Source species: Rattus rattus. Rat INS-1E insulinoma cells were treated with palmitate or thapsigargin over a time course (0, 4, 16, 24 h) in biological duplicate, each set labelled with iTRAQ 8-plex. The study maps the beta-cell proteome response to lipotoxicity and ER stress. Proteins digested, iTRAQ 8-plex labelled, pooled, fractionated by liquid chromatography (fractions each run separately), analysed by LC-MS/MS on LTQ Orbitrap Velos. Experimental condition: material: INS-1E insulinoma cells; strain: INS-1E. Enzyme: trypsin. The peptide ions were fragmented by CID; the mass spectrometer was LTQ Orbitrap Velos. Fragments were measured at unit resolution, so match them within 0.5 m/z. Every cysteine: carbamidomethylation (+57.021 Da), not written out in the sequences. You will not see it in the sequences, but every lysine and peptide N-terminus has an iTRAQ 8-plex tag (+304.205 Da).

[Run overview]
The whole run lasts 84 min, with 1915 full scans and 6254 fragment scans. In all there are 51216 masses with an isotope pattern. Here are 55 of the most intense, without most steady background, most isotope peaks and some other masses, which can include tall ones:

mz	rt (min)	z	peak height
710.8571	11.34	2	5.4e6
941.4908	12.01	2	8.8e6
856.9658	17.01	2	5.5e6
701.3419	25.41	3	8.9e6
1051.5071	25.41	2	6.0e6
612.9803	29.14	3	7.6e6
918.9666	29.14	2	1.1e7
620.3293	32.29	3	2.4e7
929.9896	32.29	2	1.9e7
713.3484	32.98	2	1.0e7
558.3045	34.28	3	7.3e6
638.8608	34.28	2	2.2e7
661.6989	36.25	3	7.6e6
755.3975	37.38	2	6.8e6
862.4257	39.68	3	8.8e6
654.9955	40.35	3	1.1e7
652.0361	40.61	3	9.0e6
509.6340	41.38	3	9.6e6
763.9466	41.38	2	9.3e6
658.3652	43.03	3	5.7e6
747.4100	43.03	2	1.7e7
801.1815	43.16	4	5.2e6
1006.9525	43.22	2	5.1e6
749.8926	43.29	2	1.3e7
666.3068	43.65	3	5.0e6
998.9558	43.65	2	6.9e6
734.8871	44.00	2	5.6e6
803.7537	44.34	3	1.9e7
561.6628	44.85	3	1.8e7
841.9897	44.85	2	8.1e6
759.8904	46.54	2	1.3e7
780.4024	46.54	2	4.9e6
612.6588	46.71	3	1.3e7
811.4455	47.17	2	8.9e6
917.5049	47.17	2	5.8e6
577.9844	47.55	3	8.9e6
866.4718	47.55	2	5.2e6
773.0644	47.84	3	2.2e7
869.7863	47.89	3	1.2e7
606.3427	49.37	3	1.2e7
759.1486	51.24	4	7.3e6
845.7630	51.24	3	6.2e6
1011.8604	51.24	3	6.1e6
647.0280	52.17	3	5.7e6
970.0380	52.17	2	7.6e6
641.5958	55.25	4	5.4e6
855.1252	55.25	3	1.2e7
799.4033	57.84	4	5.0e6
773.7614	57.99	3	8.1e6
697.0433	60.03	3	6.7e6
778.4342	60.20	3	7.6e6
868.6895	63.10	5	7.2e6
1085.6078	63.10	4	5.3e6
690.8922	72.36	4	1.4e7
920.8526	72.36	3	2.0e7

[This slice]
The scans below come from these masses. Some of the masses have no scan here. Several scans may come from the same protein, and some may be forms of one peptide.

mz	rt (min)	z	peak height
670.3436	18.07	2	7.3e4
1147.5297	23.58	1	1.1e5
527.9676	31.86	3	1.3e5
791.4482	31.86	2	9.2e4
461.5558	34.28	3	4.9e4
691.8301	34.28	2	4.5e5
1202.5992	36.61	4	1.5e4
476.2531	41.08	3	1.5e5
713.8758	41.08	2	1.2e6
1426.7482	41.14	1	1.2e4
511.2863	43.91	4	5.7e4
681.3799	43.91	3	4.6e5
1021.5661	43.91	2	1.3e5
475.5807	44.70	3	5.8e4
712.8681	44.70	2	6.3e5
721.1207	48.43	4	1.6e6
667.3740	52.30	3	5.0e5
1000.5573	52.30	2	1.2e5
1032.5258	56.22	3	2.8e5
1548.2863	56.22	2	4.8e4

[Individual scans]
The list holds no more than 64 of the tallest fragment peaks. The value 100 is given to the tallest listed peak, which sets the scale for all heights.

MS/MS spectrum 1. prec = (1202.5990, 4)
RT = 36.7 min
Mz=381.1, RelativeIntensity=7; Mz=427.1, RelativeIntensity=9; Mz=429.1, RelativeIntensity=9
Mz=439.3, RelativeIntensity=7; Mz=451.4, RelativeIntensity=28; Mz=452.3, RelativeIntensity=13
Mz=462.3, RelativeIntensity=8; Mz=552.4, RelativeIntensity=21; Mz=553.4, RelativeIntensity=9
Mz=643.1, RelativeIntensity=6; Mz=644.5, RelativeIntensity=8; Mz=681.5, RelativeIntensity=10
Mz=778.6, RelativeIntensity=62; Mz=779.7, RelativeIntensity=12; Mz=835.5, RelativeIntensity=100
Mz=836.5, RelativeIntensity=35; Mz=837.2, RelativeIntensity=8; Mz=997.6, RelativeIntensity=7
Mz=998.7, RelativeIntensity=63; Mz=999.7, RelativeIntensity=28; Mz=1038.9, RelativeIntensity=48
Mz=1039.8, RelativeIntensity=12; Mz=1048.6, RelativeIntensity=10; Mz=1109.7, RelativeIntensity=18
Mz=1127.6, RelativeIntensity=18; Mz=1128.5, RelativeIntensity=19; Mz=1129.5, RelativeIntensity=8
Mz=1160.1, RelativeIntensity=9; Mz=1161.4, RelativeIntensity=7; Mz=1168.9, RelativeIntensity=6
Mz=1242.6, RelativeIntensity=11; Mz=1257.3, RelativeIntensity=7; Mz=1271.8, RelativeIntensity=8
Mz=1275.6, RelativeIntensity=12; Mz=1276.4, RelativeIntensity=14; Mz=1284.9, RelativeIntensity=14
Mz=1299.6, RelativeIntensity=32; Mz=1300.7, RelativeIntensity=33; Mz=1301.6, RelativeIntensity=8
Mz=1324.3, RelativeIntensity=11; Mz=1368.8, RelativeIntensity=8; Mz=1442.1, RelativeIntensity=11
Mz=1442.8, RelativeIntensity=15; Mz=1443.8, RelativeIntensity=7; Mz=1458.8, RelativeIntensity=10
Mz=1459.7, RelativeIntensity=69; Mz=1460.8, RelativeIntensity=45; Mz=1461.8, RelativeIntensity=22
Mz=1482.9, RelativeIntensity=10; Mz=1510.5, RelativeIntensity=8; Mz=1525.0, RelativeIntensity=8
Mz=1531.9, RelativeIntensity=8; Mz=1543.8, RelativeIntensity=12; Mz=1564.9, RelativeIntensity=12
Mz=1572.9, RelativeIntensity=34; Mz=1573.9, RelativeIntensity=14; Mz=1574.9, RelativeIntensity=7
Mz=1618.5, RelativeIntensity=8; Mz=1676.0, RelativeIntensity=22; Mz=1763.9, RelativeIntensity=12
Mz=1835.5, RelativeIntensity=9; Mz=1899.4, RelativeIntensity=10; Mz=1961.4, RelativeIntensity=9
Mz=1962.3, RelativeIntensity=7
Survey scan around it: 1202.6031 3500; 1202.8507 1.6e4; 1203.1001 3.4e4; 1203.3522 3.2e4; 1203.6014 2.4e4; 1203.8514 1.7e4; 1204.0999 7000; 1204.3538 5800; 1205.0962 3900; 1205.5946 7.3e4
Annotated peaks: 681.5 is y5; 1442.8 is y12; 1161.4 is b7; 1368.8 is y11-NH3; 1572.9 is y13-NH3; 1443.8 is y12 iso1; 1573.9 is y13-NH3 iso1
Sequence: ISFYMTNYGEEGTHVGSAAALERTDLVFGQYREAGVLMYR with an M+1 precursor
Confidence: very low, 30%

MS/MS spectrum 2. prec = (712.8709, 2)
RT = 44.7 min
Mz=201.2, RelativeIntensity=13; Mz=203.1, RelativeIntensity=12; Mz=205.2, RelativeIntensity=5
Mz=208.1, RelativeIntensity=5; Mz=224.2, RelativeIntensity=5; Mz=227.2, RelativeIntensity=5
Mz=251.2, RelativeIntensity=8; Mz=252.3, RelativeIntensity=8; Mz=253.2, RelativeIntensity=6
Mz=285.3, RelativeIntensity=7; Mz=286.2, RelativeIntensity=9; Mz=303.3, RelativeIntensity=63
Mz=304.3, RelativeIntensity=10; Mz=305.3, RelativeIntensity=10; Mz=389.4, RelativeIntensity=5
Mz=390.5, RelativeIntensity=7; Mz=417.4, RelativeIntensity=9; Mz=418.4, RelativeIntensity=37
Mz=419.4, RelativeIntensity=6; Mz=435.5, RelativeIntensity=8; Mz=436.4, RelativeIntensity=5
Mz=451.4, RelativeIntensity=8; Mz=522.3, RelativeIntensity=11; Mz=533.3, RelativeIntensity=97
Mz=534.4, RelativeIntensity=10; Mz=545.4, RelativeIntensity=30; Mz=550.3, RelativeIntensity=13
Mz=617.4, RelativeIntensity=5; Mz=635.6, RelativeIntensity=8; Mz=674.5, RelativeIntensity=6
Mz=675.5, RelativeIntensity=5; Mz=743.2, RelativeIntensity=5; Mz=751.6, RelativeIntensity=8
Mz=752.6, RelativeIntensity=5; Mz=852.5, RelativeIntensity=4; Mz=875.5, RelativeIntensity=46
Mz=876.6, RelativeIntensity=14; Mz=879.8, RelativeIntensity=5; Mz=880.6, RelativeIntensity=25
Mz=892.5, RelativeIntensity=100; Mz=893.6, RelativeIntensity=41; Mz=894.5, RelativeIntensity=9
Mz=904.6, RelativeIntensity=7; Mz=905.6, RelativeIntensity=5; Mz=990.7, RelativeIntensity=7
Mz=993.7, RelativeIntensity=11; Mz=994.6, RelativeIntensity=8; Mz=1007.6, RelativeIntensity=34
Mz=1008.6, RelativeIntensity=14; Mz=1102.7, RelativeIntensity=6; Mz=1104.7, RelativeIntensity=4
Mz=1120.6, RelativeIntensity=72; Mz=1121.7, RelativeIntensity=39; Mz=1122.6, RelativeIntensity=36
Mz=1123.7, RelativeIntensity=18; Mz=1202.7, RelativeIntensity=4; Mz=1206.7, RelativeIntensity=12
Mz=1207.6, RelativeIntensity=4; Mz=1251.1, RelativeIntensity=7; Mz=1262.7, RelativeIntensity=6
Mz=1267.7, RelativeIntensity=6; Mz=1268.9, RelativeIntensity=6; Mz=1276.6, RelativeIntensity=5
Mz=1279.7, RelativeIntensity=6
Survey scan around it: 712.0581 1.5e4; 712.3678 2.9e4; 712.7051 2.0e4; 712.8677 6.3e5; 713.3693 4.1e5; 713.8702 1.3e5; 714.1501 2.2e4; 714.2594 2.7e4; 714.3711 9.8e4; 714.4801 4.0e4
Annotated peaks: 303.3 is y2 +QR; 545.4 is y4 +LE; 674.5 is y5 +E; 892.5 is y6 +W[Dioxidation]; 1007.6 is y7 +D; 418.4 is b1 +L; 533.3 is b2 +D; 751.6 is b3 +W[Dioxidation]; 880.6 is b4 +E; 993.7 is b5 +L; 285.3 is y2-H2O; 875.5 is y6-NH3; 1104.7 is b6-H2O; 390.5 is a1; 852.5 is a4; 419.4 is b1 iso1; 534.4 is b2 iso1; 752.6 is b3 iso1; 876.6 is y6-NH3 iso1; 893.6 is y6 iso1; 994.6 is b5 iso1; 1008.6 is y7 iso1
Sequence: LDW[Dioxidation]ELEQR
Confidence: fairly high, 90%
From: THO complex subunit 5 homolog (Thoc5, Q68FX7, Rattus norvegicus)

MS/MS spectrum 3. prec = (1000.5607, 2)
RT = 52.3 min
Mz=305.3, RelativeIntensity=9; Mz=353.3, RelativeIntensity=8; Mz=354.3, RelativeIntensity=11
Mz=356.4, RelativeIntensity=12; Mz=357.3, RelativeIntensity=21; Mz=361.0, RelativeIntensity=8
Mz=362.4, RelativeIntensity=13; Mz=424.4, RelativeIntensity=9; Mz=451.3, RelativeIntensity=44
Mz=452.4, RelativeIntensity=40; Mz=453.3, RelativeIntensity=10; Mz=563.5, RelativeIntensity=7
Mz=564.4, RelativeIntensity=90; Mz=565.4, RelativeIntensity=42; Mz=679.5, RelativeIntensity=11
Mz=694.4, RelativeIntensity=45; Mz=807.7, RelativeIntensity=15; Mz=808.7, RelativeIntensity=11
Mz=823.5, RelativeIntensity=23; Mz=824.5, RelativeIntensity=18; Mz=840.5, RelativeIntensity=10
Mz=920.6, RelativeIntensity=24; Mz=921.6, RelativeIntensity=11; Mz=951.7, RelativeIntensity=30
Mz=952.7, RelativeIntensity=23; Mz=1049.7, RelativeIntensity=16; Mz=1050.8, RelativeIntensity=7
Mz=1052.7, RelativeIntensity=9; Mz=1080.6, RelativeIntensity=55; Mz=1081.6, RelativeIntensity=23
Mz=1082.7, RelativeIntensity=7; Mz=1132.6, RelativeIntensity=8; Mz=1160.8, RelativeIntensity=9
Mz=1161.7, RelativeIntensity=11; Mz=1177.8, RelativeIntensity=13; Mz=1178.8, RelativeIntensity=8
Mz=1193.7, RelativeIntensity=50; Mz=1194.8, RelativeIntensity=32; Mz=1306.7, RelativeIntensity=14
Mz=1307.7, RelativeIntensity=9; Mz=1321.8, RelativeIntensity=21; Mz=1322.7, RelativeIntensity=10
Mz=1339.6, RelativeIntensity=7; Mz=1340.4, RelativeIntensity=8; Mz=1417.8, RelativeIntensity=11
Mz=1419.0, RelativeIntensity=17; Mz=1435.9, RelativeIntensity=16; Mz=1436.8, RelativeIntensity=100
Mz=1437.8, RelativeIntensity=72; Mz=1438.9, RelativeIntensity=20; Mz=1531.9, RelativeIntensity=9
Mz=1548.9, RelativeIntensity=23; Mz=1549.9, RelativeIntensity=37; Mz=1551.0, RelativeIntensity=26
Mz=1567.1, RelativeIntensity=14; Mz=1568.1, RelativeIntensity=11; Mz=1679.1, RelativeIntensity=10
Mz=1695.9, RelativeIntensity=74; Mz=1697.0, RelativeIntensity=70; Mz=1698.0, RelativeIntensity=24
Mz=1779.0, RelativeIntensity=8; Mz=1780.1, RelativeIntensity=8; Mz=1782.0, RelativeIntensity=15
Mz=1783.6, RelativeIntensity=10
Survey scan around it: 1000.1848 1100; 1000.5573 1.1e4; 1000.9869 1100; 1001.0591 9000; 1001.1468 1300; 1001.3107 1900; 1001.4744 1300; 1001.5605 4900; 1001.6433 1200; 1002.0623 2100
Annotated peaks: 451.3 is y1 +K; 564.4 is y2 +L; 679.5 is y3 +D; 807.7 is y4 +Q; 920.6 is y5 +I; 1049.7 is y6 +E; 1177.8 is y7 +Q; 1306.7 is y8 +E; 1435.9 is y9 +E; 1548.9 is y10 +L; 694.4 is b3 +FLE; 823.5 is b4 +E; 951.7 is b5 +Q; 1080.6 is b6 +E; 1193.7 is b7 +I; 1321.8 is b8 +Q; 1436.8 is b9 +D; 1549.9 is b10 +L; 1160.8 is y7-NH3; 1417.8 is y9-H2O; 424.4 is a1; 1531.9 is y10-NH3 or b10-H2O; 921.6 is y5 iso1; 952.7 is b5 iso1; 1050.8 is y6 iso1; 1081.6 is b6 iso1; 1178.8 is y7 iso1; 1194.8 is b7 iso1; 1307.7 is y8 iso1; 1322.7 is b8 iso1; 1437.8 is b9 iso1; 1551.0 is b10 iso1
Sequence: FLEEQEIQDLK
Confidence: high, 99%
From: 6-phosphofructo-2-kinase/fructose-2,6-bisphosphatase 2 (Pfkfb2, Q9JJH5, Rattus norvegicus)

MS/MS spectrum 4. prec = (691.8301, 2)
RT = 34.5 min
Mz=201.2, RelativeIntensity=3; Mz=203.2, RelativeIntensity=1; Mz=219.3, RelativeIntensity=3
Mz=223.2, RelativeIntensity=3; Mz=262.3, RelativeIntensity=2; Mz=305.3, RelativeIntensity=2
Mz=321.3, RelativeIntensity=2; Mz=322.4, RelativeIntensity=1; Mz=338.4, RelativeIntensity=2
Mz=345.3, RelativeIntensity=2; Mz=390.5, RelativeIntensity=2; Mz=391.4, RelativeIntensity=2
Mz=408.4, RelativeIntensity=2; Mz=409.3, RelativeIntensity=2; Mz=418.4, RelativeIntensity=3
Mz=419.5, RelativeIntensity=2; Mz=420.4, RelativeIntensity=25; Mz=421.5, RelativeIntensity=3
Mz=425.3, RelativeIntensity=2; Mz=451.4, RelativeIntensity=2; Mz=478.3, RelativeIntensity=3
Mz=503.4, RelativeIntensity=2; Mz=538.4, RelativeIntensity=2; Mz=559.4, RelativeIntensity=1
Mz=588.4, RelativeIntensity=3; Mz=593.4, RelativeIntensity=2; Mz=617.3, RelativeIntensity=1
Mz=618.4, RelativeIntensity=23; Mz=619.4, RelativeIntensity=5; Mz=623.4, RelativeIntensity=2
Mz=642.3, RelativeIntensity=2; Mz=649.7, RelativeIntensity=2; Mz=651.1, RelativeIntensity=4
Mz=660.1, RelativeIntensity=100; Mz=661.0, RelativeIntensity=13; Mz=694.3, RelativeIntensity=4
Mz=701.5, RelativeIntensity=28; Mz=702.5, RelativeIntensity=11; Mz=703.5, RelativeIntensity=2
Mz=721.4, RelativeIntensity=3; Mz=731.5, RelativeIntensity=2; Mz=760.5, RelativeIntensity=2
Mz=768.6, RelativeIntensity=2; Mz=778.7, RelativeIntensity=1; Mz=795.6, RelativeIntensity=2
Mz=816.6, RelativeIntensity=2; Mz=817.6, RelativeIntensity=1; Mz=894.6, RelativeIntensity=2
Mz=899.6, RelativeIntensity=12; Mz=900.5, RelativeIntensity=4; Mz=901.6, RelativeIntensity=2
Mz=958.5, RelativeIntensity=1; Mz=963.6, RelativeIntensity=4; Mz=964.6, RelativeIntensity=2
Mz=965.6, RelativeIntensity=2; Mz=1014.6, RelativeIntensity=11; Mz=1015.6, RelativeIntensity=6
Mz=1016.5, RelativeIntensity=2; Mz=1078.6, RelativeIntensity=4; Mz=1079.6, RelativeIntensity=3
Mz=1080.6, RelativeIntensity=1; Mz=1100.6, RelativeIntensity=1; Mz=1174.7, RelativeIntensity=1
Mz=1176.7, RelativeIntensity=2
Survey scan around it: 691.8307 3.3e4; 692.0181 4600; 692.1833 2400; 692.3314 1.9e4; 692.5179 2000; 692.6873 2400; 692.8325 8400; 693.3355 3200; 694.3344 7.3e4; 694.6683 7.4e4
Annotated peaks: 338.4 is y2 +YR; 425.3 is y3 +S; 588.4 is y4 +Y; 701.5 is y5 +L; 963.6 is y7 +M[Oxidation]D; 420.4 is b1 +D; 795.6 is b4 +M[Oxidation]DL; 421.5 is b1 iso1; 702.5 is y5 iso1; 964.6 is y7 iso1
Sequence: DM[Oxidation]DLYSYR
Confidence: high, 99%
From: Methylmalonate-semialdehyde/malonate-semialdehyde dehydrogenase [acylating], mitochondrial (Aldh6a1, Q02253, Rattus norvegicus)

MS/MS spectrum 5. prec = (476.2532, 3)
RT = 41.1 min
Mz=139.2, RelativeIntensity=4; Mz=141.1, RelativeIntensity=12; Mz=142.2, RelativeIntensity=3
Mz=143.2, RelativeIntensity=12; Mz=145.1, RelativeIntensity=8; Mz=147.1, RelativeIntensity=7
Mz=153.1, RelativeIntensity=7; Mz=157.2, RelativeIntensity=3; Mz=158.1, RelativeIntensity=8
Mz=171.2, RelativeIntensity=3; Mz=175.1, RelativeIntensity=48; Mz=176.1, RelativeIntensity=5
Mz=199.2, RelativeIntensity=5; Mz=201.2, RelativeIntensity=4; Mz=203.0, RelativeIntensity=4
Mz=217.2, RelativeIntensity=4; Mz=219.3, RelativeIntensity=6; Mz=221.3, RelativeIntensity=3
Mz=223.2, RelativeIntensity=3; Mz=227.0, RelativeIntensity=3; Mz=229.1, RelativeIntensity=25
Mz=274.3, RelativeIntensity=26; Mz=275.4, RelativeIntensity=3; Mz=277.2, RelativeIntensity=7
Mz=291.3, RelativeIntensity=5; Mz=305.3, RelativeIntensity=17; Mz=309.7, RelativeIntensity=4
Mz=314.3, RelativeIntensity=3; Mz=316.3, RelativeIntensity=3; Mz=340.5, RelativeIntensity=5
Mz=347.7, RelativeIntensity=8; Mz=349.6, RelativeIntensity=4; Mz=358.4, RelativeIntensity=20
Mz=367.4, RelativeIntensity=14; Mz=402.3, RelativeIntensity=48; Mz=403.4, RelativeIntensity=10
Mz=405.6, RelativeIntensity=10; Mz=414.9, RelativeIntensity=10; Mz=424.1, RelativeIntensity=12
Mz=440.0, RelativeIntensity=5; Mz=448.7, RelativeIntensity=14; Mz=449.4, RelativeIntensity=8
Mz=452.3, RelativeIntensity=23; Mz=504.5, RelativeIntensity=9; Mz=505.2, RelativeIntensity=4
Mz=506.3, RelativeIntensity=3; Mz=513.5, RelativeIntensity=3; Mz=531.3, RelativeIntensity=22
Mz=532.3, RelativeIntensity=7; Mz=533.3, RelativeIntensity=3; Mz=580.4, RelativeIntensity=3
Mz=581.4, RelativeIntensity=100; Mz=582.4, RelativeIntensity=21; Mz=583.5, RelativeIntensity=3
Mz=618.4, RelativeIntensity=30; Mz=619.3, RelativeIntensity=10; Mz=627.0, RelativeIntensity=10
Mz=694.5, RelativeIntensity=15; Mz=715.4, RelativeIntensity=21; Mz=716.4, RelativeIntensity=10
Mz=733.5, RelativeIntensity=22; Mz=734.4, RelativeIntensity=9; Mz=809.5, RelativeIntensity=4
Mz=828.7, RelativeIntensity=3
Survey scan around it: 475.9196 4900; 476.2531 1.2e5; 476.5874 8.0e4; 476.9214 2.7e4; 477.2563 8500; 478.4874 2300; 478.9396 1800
Annotated peaks: 175.1 is y1 +R; 274.3 is y2 +V; 402.3 is y3 +Q; 531.3 is y4 +E; 618.4 is y5 +S; 309.7 is y5++; 733.5 is y6 +D; 367.4 is y6++; 424.1 is y7++ +L; 452.3 is b1 +F; 581.4 is b2 +E; 694.5 is b3 +L; 809.5 is b4 +D; 405.6 is b4++; 448.7 is b5++ +S; 627.0 is b8++ +EQV; 157.2 is y1-H2O; 158.1 is y1-NH3; 715.4 is y6-H2O; 358.4 is y6-H2O++; 414.9 is y7-H2O++; 504.5 is b6-H2O++; 403.4 is y3 iso1; 532.3 is y4 iso1; 582.4 is b2 iso1; 619.3 is y5 iso1; 716.4 is y6-H2O iso1; 734.4 is y6 iso1
Sequence: FELDSEQVR
Confidence: high, 99%
From: N-alpha-acetyltransferase 35, NatC auxiliary subunit (Naa35, Q6DKG0, Rattus norvegicus)

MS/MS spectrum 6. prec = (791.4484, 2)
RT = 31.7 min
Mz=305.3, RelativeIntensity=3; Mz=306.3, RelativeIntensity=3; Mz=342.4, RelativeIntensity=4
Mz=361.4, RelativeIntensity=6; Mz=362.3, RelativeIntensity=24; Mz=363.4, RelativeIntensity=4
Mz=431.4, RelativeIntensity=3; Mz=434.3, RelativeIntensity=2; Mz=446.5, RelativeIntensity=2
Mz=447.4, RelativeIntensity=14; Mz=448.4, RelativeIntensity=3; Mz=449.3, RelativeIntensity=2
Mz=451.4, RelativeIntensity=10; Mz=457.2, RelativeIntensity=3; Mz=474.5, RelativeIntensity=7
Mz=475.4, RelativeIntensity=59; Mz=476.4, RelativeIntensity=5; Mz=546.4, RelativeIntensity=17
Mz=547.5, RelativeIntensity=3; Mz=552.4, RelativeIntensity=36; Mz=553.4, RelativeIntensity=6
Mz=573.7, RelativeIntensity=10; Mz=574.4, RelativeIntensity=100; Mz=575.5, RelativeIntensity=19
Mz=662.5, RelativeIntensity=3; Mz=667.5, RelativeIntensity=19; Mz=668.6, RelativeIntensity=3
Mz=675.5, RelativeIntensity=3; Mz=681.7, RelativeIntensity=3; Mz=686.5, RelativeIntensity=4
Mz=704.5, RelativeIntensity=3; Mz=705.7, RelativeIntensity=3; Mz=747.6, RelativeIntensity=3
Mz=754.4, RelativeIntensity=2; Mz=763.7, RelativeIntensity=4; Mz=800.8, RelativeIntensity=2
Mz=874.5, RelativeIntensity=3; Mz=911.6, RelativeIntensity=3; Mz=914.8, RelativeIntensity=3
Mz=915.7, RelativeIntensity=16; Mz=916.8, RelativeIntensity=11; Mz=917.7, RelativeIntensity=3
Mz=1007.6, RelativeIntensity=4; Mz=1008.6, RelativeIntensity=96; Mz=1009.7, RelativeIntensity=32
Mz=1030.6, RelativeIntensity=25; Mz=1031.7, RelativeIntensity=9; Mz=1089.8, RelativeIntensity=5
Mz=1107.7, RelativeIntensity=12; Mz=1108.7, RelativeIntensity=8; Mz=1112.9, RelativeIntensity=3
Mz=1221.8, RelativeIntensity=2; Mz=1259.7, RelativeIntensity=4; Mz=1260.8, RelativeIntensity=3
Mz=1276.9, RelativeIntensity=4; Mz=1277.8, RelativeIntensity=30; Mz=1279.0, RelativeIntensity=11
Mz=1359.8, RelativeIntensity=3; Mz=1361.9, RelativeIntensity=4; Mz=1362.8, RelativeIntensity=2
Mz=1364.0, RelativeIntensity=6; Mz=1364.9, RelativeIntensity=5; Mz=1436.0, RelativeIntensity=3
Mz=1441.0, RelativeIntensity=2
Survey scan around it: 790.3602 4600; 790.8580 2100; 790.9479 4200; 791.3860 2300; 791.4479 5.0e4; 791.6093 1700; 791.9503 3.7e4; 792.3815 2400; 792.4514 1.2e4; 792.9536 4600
Annotated peaks: 451.4 is y1 +K; 552.4 is y2 +T; 667.5 is y3 +D; 911.6 is y5 +ED; 1008.6 is y6 +P; 1107.7 is y7 +V; 362.3 is b1 +G; 475.4 is b2 +L; 574.4 is b3 +V; 915.7 is b6 +PED; 1030.6 is b7 +D; 447.4 is a2; 546.4 is a3; 363.4 is b1 iso1; 476.4 is b2 iso1; 553.4 is y2 iso1; 575.5 is b3 iso1; 668.6 is y3 iso1; 916.8 is b6 iso1; 1009.7 is y6 iso1; 1031.7 is b7 iso1; 1108.7 is y7 iso1
Sequence: GLVPEDDTK
Confidence: high, 99%
From: Splicing factor 3A subunit 1 (Sf3a1, D3ZQM0, Rattus norvegicus)

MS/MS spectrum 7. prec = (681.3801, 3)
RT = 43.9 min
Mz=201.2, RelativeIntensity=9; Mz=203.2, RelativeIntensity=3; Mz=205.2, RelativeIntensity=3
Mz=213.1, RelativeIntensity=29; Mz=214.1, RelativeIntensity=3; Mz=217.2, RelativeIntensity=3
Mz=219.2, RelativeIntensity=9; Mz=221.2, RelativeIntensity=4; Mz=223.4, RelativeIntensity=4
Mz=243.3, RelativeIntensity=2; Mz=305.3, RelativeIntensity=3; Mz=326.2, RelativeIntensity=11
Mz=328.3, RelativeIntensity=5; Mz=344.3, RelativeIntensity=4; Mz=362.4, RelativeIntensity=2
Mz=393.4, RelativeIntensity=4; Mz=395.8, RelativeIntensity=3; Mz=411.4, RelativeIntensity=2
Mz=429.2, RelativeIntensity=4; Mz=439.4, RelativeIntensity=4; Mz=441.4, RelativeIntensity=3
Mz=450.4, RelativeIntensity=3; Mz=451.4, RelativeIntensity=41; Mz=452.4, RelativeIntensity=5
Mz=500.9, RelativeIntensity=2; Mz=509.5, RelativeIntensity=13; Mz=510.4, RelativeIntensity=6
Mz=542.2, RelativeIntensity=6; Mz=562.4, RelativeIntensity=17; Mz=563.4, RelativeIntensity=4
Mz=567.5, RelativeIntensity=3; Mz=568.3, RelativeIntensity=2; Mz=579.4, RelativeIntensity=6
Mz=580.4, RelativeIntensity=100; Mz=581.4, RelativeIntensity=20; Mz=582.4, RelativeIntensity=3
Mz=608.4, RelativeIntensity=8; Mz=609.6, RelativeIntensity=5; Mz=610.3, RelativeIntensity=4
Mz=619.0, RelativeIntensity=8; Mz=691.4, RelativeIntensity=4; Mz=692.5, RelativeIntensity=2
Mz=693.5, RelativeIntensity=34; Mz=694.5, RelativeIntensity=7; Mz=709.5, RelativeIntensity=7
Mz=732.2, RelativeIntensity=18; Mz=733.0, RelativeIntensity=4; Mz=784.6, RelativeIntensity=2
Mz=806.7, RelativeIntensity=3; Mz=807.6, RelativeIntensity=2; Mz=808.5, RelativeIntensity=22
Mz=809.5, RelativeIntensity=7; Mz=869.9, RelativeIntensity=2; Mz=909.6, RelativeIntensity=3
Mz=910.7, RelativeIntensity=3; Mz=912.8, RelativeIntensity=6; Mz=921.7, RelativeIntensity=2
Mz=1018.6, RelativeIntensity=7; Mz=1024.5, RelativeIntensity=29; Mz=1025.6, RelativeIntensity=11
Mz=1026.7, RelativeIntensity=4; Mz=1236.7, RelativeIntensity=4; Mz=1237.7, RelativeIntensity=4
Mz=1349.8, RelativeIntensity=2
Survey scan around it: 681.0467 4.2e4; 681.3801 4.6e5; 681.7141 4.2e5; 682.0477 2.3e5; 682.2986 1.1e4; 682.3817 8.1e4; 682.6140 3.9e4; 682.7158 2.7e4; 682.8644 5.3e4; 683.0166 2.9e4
Annotated peaks: 451.4 is y1 +K; 580.4 is y2 +E; 693.5 is y3 +I; 806.7 is y4 +L; 921.7 is y5 +D; 1018.6 is y6 +P; 567.5 is y7++ +D; 362.4 is b1 +G; 608.4 is b3 +M[Oxidation]V; 709.5 is b4 +T; 808.5 is b5 +V; 909.6 is b6 +T; 1024.5 is b7 +D; 1236.7 is b9 +PD; 619.0 is b9++; 1349.8 is b10 +L; 732.2 is b11++ +I; 562.4 is y2-H2O; 691.4 is b4-H2O; 452.4 is y1 iso1; 581.4 is y2 iso1; 694.5 is y3 iso1; 809.5 is b5 iso1; 1025.6 is b7 iso1; 1237.7 is b9 iso1
Sequence: GM[Oxidation]VTVTDPDLIEK
Confidence: high, 99%
From: Ubiquitin-like modifier activating enzyme 6 (Uba6, A0ABK0LTY5, Rattus norvegicus)

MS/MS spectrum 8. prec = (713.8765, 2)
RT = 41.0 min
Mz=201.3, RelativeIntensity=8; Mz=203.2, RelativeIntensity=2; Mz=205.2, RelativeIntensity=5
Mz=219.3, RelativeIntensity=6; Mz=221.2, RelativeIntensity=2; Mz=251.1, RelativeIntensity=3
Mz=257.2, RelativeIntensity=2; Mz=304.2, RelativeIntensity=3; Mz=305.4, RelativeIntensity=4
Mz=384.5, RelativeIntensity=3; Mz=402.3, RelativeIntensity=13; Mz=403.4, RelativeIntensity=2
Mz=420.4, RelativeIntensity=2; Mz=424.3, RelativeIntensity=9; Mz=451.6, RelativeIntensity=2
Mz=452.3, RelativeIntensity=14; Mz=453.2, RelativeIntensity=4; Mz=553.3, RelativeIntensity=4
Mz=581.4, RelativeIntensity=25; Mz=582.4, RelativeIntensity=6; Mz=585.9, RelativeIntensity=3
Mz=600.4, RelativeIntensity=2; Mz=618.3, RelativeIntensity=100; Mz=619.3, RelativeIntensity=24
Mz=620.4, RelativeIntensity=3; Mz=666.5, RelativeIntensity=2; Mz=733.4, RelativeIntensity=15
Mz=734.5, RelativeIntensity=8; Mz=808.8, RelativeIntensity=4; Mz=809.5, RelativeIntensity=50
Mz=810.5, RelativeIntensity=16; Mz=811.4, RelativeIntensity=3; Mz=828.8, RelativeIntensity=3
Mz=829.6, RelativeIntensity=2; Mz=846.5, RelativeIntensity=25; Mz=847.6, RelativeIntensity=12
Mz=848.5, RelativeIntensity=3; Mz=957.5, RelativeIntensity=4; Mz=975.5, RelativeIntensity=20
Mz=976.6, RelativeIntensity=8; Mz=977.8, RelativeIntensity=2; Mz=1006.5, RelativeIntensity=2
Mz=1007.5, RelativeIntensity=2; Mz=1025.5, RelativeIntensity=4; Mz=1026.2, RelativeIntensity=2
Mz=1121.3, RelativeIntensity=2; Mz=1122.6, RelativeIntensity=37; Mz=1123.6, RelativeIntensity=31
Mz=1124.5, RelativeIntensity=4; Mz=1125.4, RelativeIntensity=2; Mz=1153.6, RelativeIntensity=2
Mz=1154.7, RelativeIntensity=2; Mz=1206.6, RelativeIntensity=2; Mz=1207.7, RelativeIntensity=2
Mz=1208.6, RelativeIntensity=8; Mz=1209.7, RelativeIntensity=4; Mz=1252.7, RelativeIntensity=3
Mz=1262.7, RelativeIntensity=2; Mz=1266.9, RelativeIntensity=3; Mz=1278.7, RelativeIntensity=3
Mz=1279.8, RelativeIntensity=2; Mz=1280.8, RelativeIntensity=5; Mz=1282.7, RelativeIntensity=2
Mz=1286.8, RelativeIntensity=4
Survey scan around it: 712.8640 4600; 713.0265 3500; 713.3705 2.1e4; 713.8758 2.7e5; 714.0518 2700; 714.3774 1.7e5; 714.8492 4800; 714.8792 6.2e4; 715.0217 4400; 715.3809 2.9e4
The same neutral mass as scan 5, at another charge and at about the same time. Shared peaks include that scan's b1, b2, b4, y3, y5 and y6.
Annotated peaks: 402.3 is y3 +QVR; 618.3 is y5 +SE; 733.4 is y6 +D; 846.5 is y7 +L; 975.5 is y8 +E; 452.3 is b1 +F; 581.4 is b2 +E; 809.5 is b4 +LD; 1025.5 is b6 +SE; 1153.6 is b7 +Q; 1252.7 is b8 +V; 600.4 is y5-H2O; 957.5 is y8-H2O; 1007.5 is b6-H2O; 424.3 is a1; 666.5 is a3; 403.4 is y3 iso1; 453.2 is b1 iso1; 582.4 is b2 iso1; 619.3 is y5 iso1; 734.5 is y6 iso1; 810.5 is b4 iso1; 847.6 is y7 iso1; 976.6 is y8 iso1; 1154.7 is b7 iso1
Sequence: FELDSEQVR
Confidence: high, 99%
From: N-alpha-acetyltransferase 35, NatC auxiliary subunit (Naa35, Q6DKG0, Rattus norvegicus)

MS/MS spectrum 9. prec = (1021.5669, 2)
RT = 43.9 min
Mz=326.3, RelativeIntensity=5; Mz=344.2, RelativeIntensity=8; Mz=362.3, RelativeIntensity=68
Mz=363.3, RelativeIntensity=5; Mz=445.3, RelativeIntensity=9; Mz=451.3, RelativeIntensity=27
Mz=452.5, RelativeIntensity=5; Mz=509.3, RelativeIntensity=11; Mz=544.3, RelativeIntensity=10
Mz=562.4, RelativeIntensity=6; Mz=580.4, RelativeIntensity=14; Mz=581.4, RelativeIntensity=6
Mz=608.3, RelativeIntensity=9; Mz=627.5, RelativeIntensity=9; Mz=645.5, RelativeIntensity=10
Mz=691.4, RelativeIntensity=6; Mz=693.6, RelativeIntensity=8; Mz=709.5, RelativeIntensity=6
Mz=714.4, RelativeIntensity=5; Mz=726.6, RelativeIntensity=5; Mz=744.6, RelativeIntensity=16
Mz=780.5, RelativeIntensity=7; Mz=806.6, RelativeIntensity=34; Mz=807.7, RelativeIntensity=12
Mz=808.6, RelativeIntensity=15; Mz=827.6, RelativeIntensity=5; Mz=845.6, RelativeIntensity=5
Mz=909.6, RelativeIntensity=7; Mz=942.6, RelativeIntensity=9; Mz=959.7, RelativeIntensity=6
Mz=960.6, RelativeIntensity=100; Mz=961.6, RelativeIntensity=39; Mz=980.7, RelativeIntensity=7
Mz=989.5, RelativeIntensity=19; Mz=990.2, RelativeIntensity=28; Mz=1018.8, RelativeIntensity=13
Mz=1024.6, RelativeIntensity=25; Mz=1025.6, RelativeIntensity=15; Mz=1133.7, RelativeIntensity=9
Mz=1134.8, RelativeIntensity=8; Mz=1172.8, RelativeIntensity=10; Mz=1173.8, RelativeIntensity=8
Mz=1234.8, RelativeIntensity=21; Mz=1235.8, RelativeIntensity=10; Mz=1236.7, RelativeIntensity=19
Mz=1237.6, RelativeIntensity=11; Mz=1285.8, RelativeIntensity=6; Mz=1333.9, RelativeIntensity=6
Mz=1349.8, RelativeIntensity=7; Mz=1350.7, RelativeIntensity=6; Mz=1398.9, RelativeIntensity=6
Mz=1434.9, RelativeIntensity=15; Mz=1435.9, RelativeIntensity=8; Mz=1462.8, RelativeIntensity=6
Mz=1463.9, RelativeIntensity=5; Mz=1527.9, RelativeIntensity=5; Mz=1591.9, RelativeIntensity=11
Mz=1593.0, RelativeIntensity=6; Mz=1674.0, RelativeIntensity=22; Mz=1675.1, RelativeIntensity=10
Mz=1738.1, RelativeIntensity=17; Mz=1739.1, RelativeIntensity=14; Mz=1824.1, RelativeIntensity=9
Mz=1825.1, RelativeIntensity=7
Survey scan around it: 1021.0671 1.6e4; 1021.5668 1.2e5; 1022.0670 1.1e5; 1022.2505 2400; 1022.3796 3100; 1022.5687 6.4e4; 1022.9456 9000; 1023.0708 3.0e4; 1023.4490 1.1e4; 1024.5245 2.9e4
The same neutral mass as scan 7, at another charge and at about the same time. Recurring here: scan 7's b6, b7, b9, b10, y1, y3, y4 and y6.
Annotated peaks: 451.3 is y1 +K; 693.6 is y3 +IE; 806.6 is y4 +L; 1018.8 is y6 +PD; 1133.7 is y7 +D; 1234.8 is y8 +T; 1333.9 is y9 +V; 1434.9 is y10 +T; 362.3 is b1 +G; 509.3 is b2 +M[Oxidation]; 608.3 is b3 +V; 709.5 is b4 +T; 808.6 is b5 +V; 909.6 is b6 +T; 1024.6 is b7 +D; 1236.7 is b9 +PD; 1349.8 is b10 +L; 1462.8 is b11 +I; 1591.9 is b12 +E; 562.4 is y2-H2O; 691.4 is b4-H2O; 780.5 is a5; 580.4 is y2 or a3; 363.3 is b1 iso1; 452.5 is y1 iso1; 807.7 is y4 iso1; 1025.6 is b7 iso1; 1134.8 is y7 iso1; 1235.8 is y8 iso1; 1237.6 is b9 iso1; 1350.7 is b10 iso1; 1435.9 is y10 iso1; 1463.9 is b11 iso1; 1593.0 is b12 iso1
Sequence: GM[Oxidation]VTVTDPDLIEK
Confidence: high, 99%
From: Ubiquitin-like modifier activating enzyme 6 (Uba6, A0ABK0LTY5, Rattus norvegicus)

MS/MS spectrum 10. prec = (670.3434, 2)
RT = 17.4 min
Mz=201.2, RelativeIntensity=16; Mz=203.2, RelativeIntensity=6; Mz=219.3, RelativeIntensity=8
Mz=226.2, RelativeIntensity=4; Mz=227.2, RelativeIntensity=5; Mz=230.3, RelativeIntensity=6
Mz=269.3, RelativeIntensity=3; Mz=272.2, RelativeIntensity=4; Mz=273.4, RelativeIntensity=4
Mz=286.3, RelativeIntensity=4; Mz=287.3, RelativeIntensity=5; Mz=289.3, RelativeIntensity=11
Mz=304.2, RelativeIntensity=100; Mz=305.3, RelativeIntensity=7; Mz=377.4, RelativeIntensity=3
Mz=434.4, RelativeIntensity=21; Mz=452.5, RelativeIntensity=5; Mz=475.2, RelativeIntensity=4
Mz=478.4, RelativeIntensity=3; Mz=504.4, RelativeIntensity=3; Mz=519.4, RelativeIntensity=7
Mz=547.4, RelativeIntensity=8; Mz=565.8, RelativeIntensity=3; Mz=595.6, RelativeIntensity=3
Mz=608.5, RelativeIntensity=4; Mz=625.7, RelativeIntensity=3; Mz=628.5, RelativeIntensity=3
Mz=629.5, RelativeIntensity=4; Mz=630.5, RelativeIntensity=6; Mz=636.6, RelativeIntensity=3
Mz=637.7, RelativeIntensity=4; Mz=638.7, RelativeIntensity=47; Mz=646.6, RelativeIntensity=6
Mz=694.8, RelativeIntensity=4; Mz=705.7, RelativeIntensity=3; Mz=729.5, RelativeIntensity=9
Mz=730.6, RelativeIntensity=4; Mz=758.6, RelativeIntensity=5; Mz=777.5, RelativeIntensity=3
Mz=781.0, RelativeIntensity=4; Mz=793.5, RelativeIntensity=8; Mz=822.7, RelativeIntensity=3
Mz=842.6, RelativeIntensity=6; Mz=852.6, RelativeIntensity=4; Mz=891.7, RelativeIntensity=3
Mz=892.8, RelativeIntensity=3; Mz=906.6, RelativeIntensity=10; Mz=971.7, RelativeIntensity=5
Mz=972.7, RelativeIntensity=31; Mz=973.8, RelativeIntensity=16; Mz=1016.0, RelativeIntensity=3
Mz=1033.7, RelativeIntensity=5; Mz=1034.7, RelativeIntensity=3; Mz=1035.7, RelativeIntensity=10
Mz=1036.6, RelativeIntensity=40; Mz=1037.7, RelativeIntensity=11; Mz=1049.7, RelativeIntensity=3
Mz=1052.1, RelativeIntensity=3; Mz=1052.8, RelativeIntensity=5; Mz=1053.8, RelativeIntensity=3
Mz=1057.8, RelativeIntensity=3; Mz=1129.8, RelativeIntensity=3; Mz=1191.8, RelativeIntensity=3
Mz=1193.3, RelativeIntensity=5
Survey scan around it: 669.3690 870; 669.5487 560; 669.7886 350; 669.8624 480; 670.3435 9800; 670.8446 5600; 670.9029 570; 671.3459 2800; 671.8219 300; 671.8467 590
Annotated peaks: 304.2 is y2 +ER; 646.6 is y5 +QVD; 793.5 is y6 +M[Oxidation]; 906.6 is y7 +I; 434.4 is b1 +E; 547.4 is b2 +I; 1036.6 is b6; 286.3 is y2-H2O; 287.3 is y2-NH3; 519.4 is a2; 1037.7 is b6 iso1
Sequence: EIM[Oxidation]QVDER
Confidence: high, 98%
From: Pre-mRNA-splicing factor SLU7 (Slu7, Q80ZG5, Rattus norvegicus)

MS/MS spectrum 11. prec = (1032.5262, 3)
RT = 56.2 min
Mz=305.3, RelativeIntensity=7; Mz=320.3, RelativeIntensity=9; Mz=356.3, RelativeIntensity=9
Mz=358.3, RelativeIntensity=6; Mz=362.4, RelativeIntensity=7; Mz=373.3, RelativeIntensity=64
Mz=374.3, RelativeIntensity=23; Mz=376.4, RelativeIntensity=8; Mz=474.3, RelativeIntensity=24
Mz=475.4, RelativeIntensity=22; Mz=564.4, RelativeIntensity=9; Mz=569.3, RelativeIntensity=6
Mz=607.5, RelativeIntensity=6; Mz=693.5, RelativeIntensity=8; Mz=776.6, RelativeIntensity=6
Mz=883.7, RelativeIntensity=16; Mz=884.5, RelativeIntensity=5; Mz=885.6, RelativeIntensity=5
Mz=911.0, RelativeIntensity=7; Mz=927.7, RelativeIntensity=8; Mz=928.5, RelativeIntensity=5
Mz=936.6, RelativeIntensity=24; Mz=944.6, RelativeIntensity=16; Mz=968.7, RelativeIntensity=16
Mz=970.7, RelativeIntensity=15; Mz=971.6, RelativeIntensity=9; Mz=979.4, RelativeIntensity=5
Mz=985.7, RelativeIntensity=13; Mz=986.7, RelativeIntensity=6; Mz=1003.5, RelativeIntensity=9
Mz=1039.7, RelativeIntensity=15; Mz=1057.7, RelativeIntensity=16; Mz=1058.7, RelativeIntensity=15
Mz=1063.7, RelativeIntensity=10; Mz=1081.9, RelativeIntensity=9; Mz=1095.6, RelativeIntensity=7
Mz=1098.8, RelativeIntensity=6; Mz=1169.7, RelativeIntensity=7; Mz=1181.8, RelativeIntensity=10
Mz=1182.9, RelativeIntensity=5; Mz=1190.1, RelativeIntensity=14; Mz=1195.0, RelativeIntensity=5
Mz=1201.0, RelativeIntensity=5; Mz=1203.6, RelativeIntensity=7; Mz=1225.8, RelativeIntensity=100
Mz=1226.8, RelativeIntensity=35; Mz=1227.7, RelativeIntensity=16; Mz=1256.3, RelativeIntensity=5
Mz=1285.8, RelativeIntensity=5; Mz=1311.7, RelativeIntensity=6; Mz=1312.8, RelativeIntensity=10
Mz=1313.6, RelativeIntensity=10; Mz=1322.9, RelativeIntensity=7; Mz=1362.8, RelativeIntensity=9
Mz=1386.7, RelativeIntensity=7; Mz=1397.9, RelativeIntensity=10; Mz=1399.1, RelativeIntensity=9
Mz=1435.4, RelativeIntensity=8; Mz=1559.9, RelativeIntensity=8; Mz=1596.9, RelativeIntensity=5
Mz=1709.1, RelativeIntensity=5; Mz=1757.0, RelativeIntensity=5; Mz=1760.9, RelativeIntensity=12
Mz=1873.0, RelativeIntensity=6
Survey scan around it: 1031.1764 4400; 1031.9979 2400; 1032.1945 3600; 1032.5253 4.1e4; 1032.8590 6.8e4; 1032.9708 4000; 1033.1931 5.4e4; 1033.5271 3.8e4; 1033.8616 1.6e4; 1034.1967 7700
Annotated peaks: 373.3 is y3 +PTR; 474.3 is y4 +T; 985.7 is y9; 1098.8 is y10 +L; 1063.7 is y21++; 883.7 is b5; 970.7 is b6 +S; 1057.7 is b7 +S; 1225.8 is b9 +PA; 1322.9 is b10 +P; 1596.9 is b13 +GGC; 1311.7 is b23++; 356.3 is y3-NH3; 968.7 is y9-NH3; 1181.8 is y11-H2O; 1757.0 is y17-NH3; 1039.7 is b7-H2O; 374.3 is y3 iso1; 884.5 is b5 iso1; 986.7 is y9 iso1; 1226.8 is b9 iso1
Sequence: SSLQYSSPAPGGCGDQTLGDLLLTPTR
Confidence: fairly high, 90%
From: Trifunctional purine biosynthetic protein adenosine-3 (Gart, A6JLG8, Rattus norvegicus)

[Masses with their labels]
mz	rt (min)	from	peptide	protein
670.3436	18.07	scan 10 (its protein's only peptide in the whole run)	EIM[Oxidation]QVDER	Slu7 (rests on one peptide)
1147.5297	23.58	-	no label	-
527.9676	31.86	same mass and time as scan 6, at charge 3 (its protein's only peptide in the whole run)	GLVPEDDTK	Sf3a1 (rests on one peptide)
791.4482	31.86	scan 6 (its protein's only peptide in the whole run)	GLVPEDDTK	Sf3a1 (rests on one peptide)
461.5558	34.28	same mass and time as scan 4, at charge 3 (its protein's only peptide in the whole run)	DM[Oxidation]DLYSYR	Aldh6a1 (rests on one peptide)
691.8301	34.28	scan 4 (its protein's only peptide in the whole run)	DM[Oxidation]DLYSYR	Aldh6a1 (rests on one peptide)
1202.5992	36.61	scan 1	ISFYMTNYGEEGTHVGSAAALERTDLVFGQYREAGVLMYR with an M+1 precursor (only a guess)	-
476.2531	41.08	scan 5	FELDSEQVR	Naa35
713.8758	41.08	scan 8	FELDSEQVR	Naa35
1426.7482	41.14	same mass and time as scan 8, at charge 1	FELDSEQVR	Naa35
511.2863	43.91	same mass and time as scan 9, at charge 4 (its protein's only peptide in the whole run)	GM[Oxidation]VTVTDPDLIEK	Uba6 (rests on one peptide)
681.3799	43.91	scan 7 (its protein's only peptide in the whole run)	GM[Oxidation]VTVTDPDLIEK	Uba6 (rests on one peptide)
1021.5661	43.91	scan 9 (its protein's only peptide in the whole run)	GM[Oxidation]VTVTDPDLIEK	Uba6 (rests on one peptide)
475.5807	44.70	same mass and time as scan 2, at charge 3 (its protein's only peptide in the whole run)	LDW[Dioxidation]ELEQR	Thoc5 (rests on one peptide)
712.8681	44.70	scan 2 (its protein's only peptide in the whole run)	LDW[Dioxidation]ELEQR	Thoc5 (rests on one peptide)
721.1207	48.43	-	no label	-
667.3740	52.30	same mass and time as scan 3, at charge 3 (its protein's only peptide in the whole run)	FLEEQEIQDLK	Pfkfb2 (rests on one peptide)
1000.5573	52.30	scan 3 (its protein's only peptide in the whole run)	FLEEQEIQDLK	Pfkfb2 (rests on one peptide)
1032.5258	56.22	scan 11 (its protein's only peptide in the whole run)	SSLQYSSPAPGGCGDQTLGDLLLTPTR	Gart (rests on one peptide)
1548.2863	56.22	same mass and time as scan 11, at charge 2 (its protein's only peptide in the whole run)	SSLQYSSPAPGGCGDQTLGDLLLTPTR	Gart (rests on one peptide)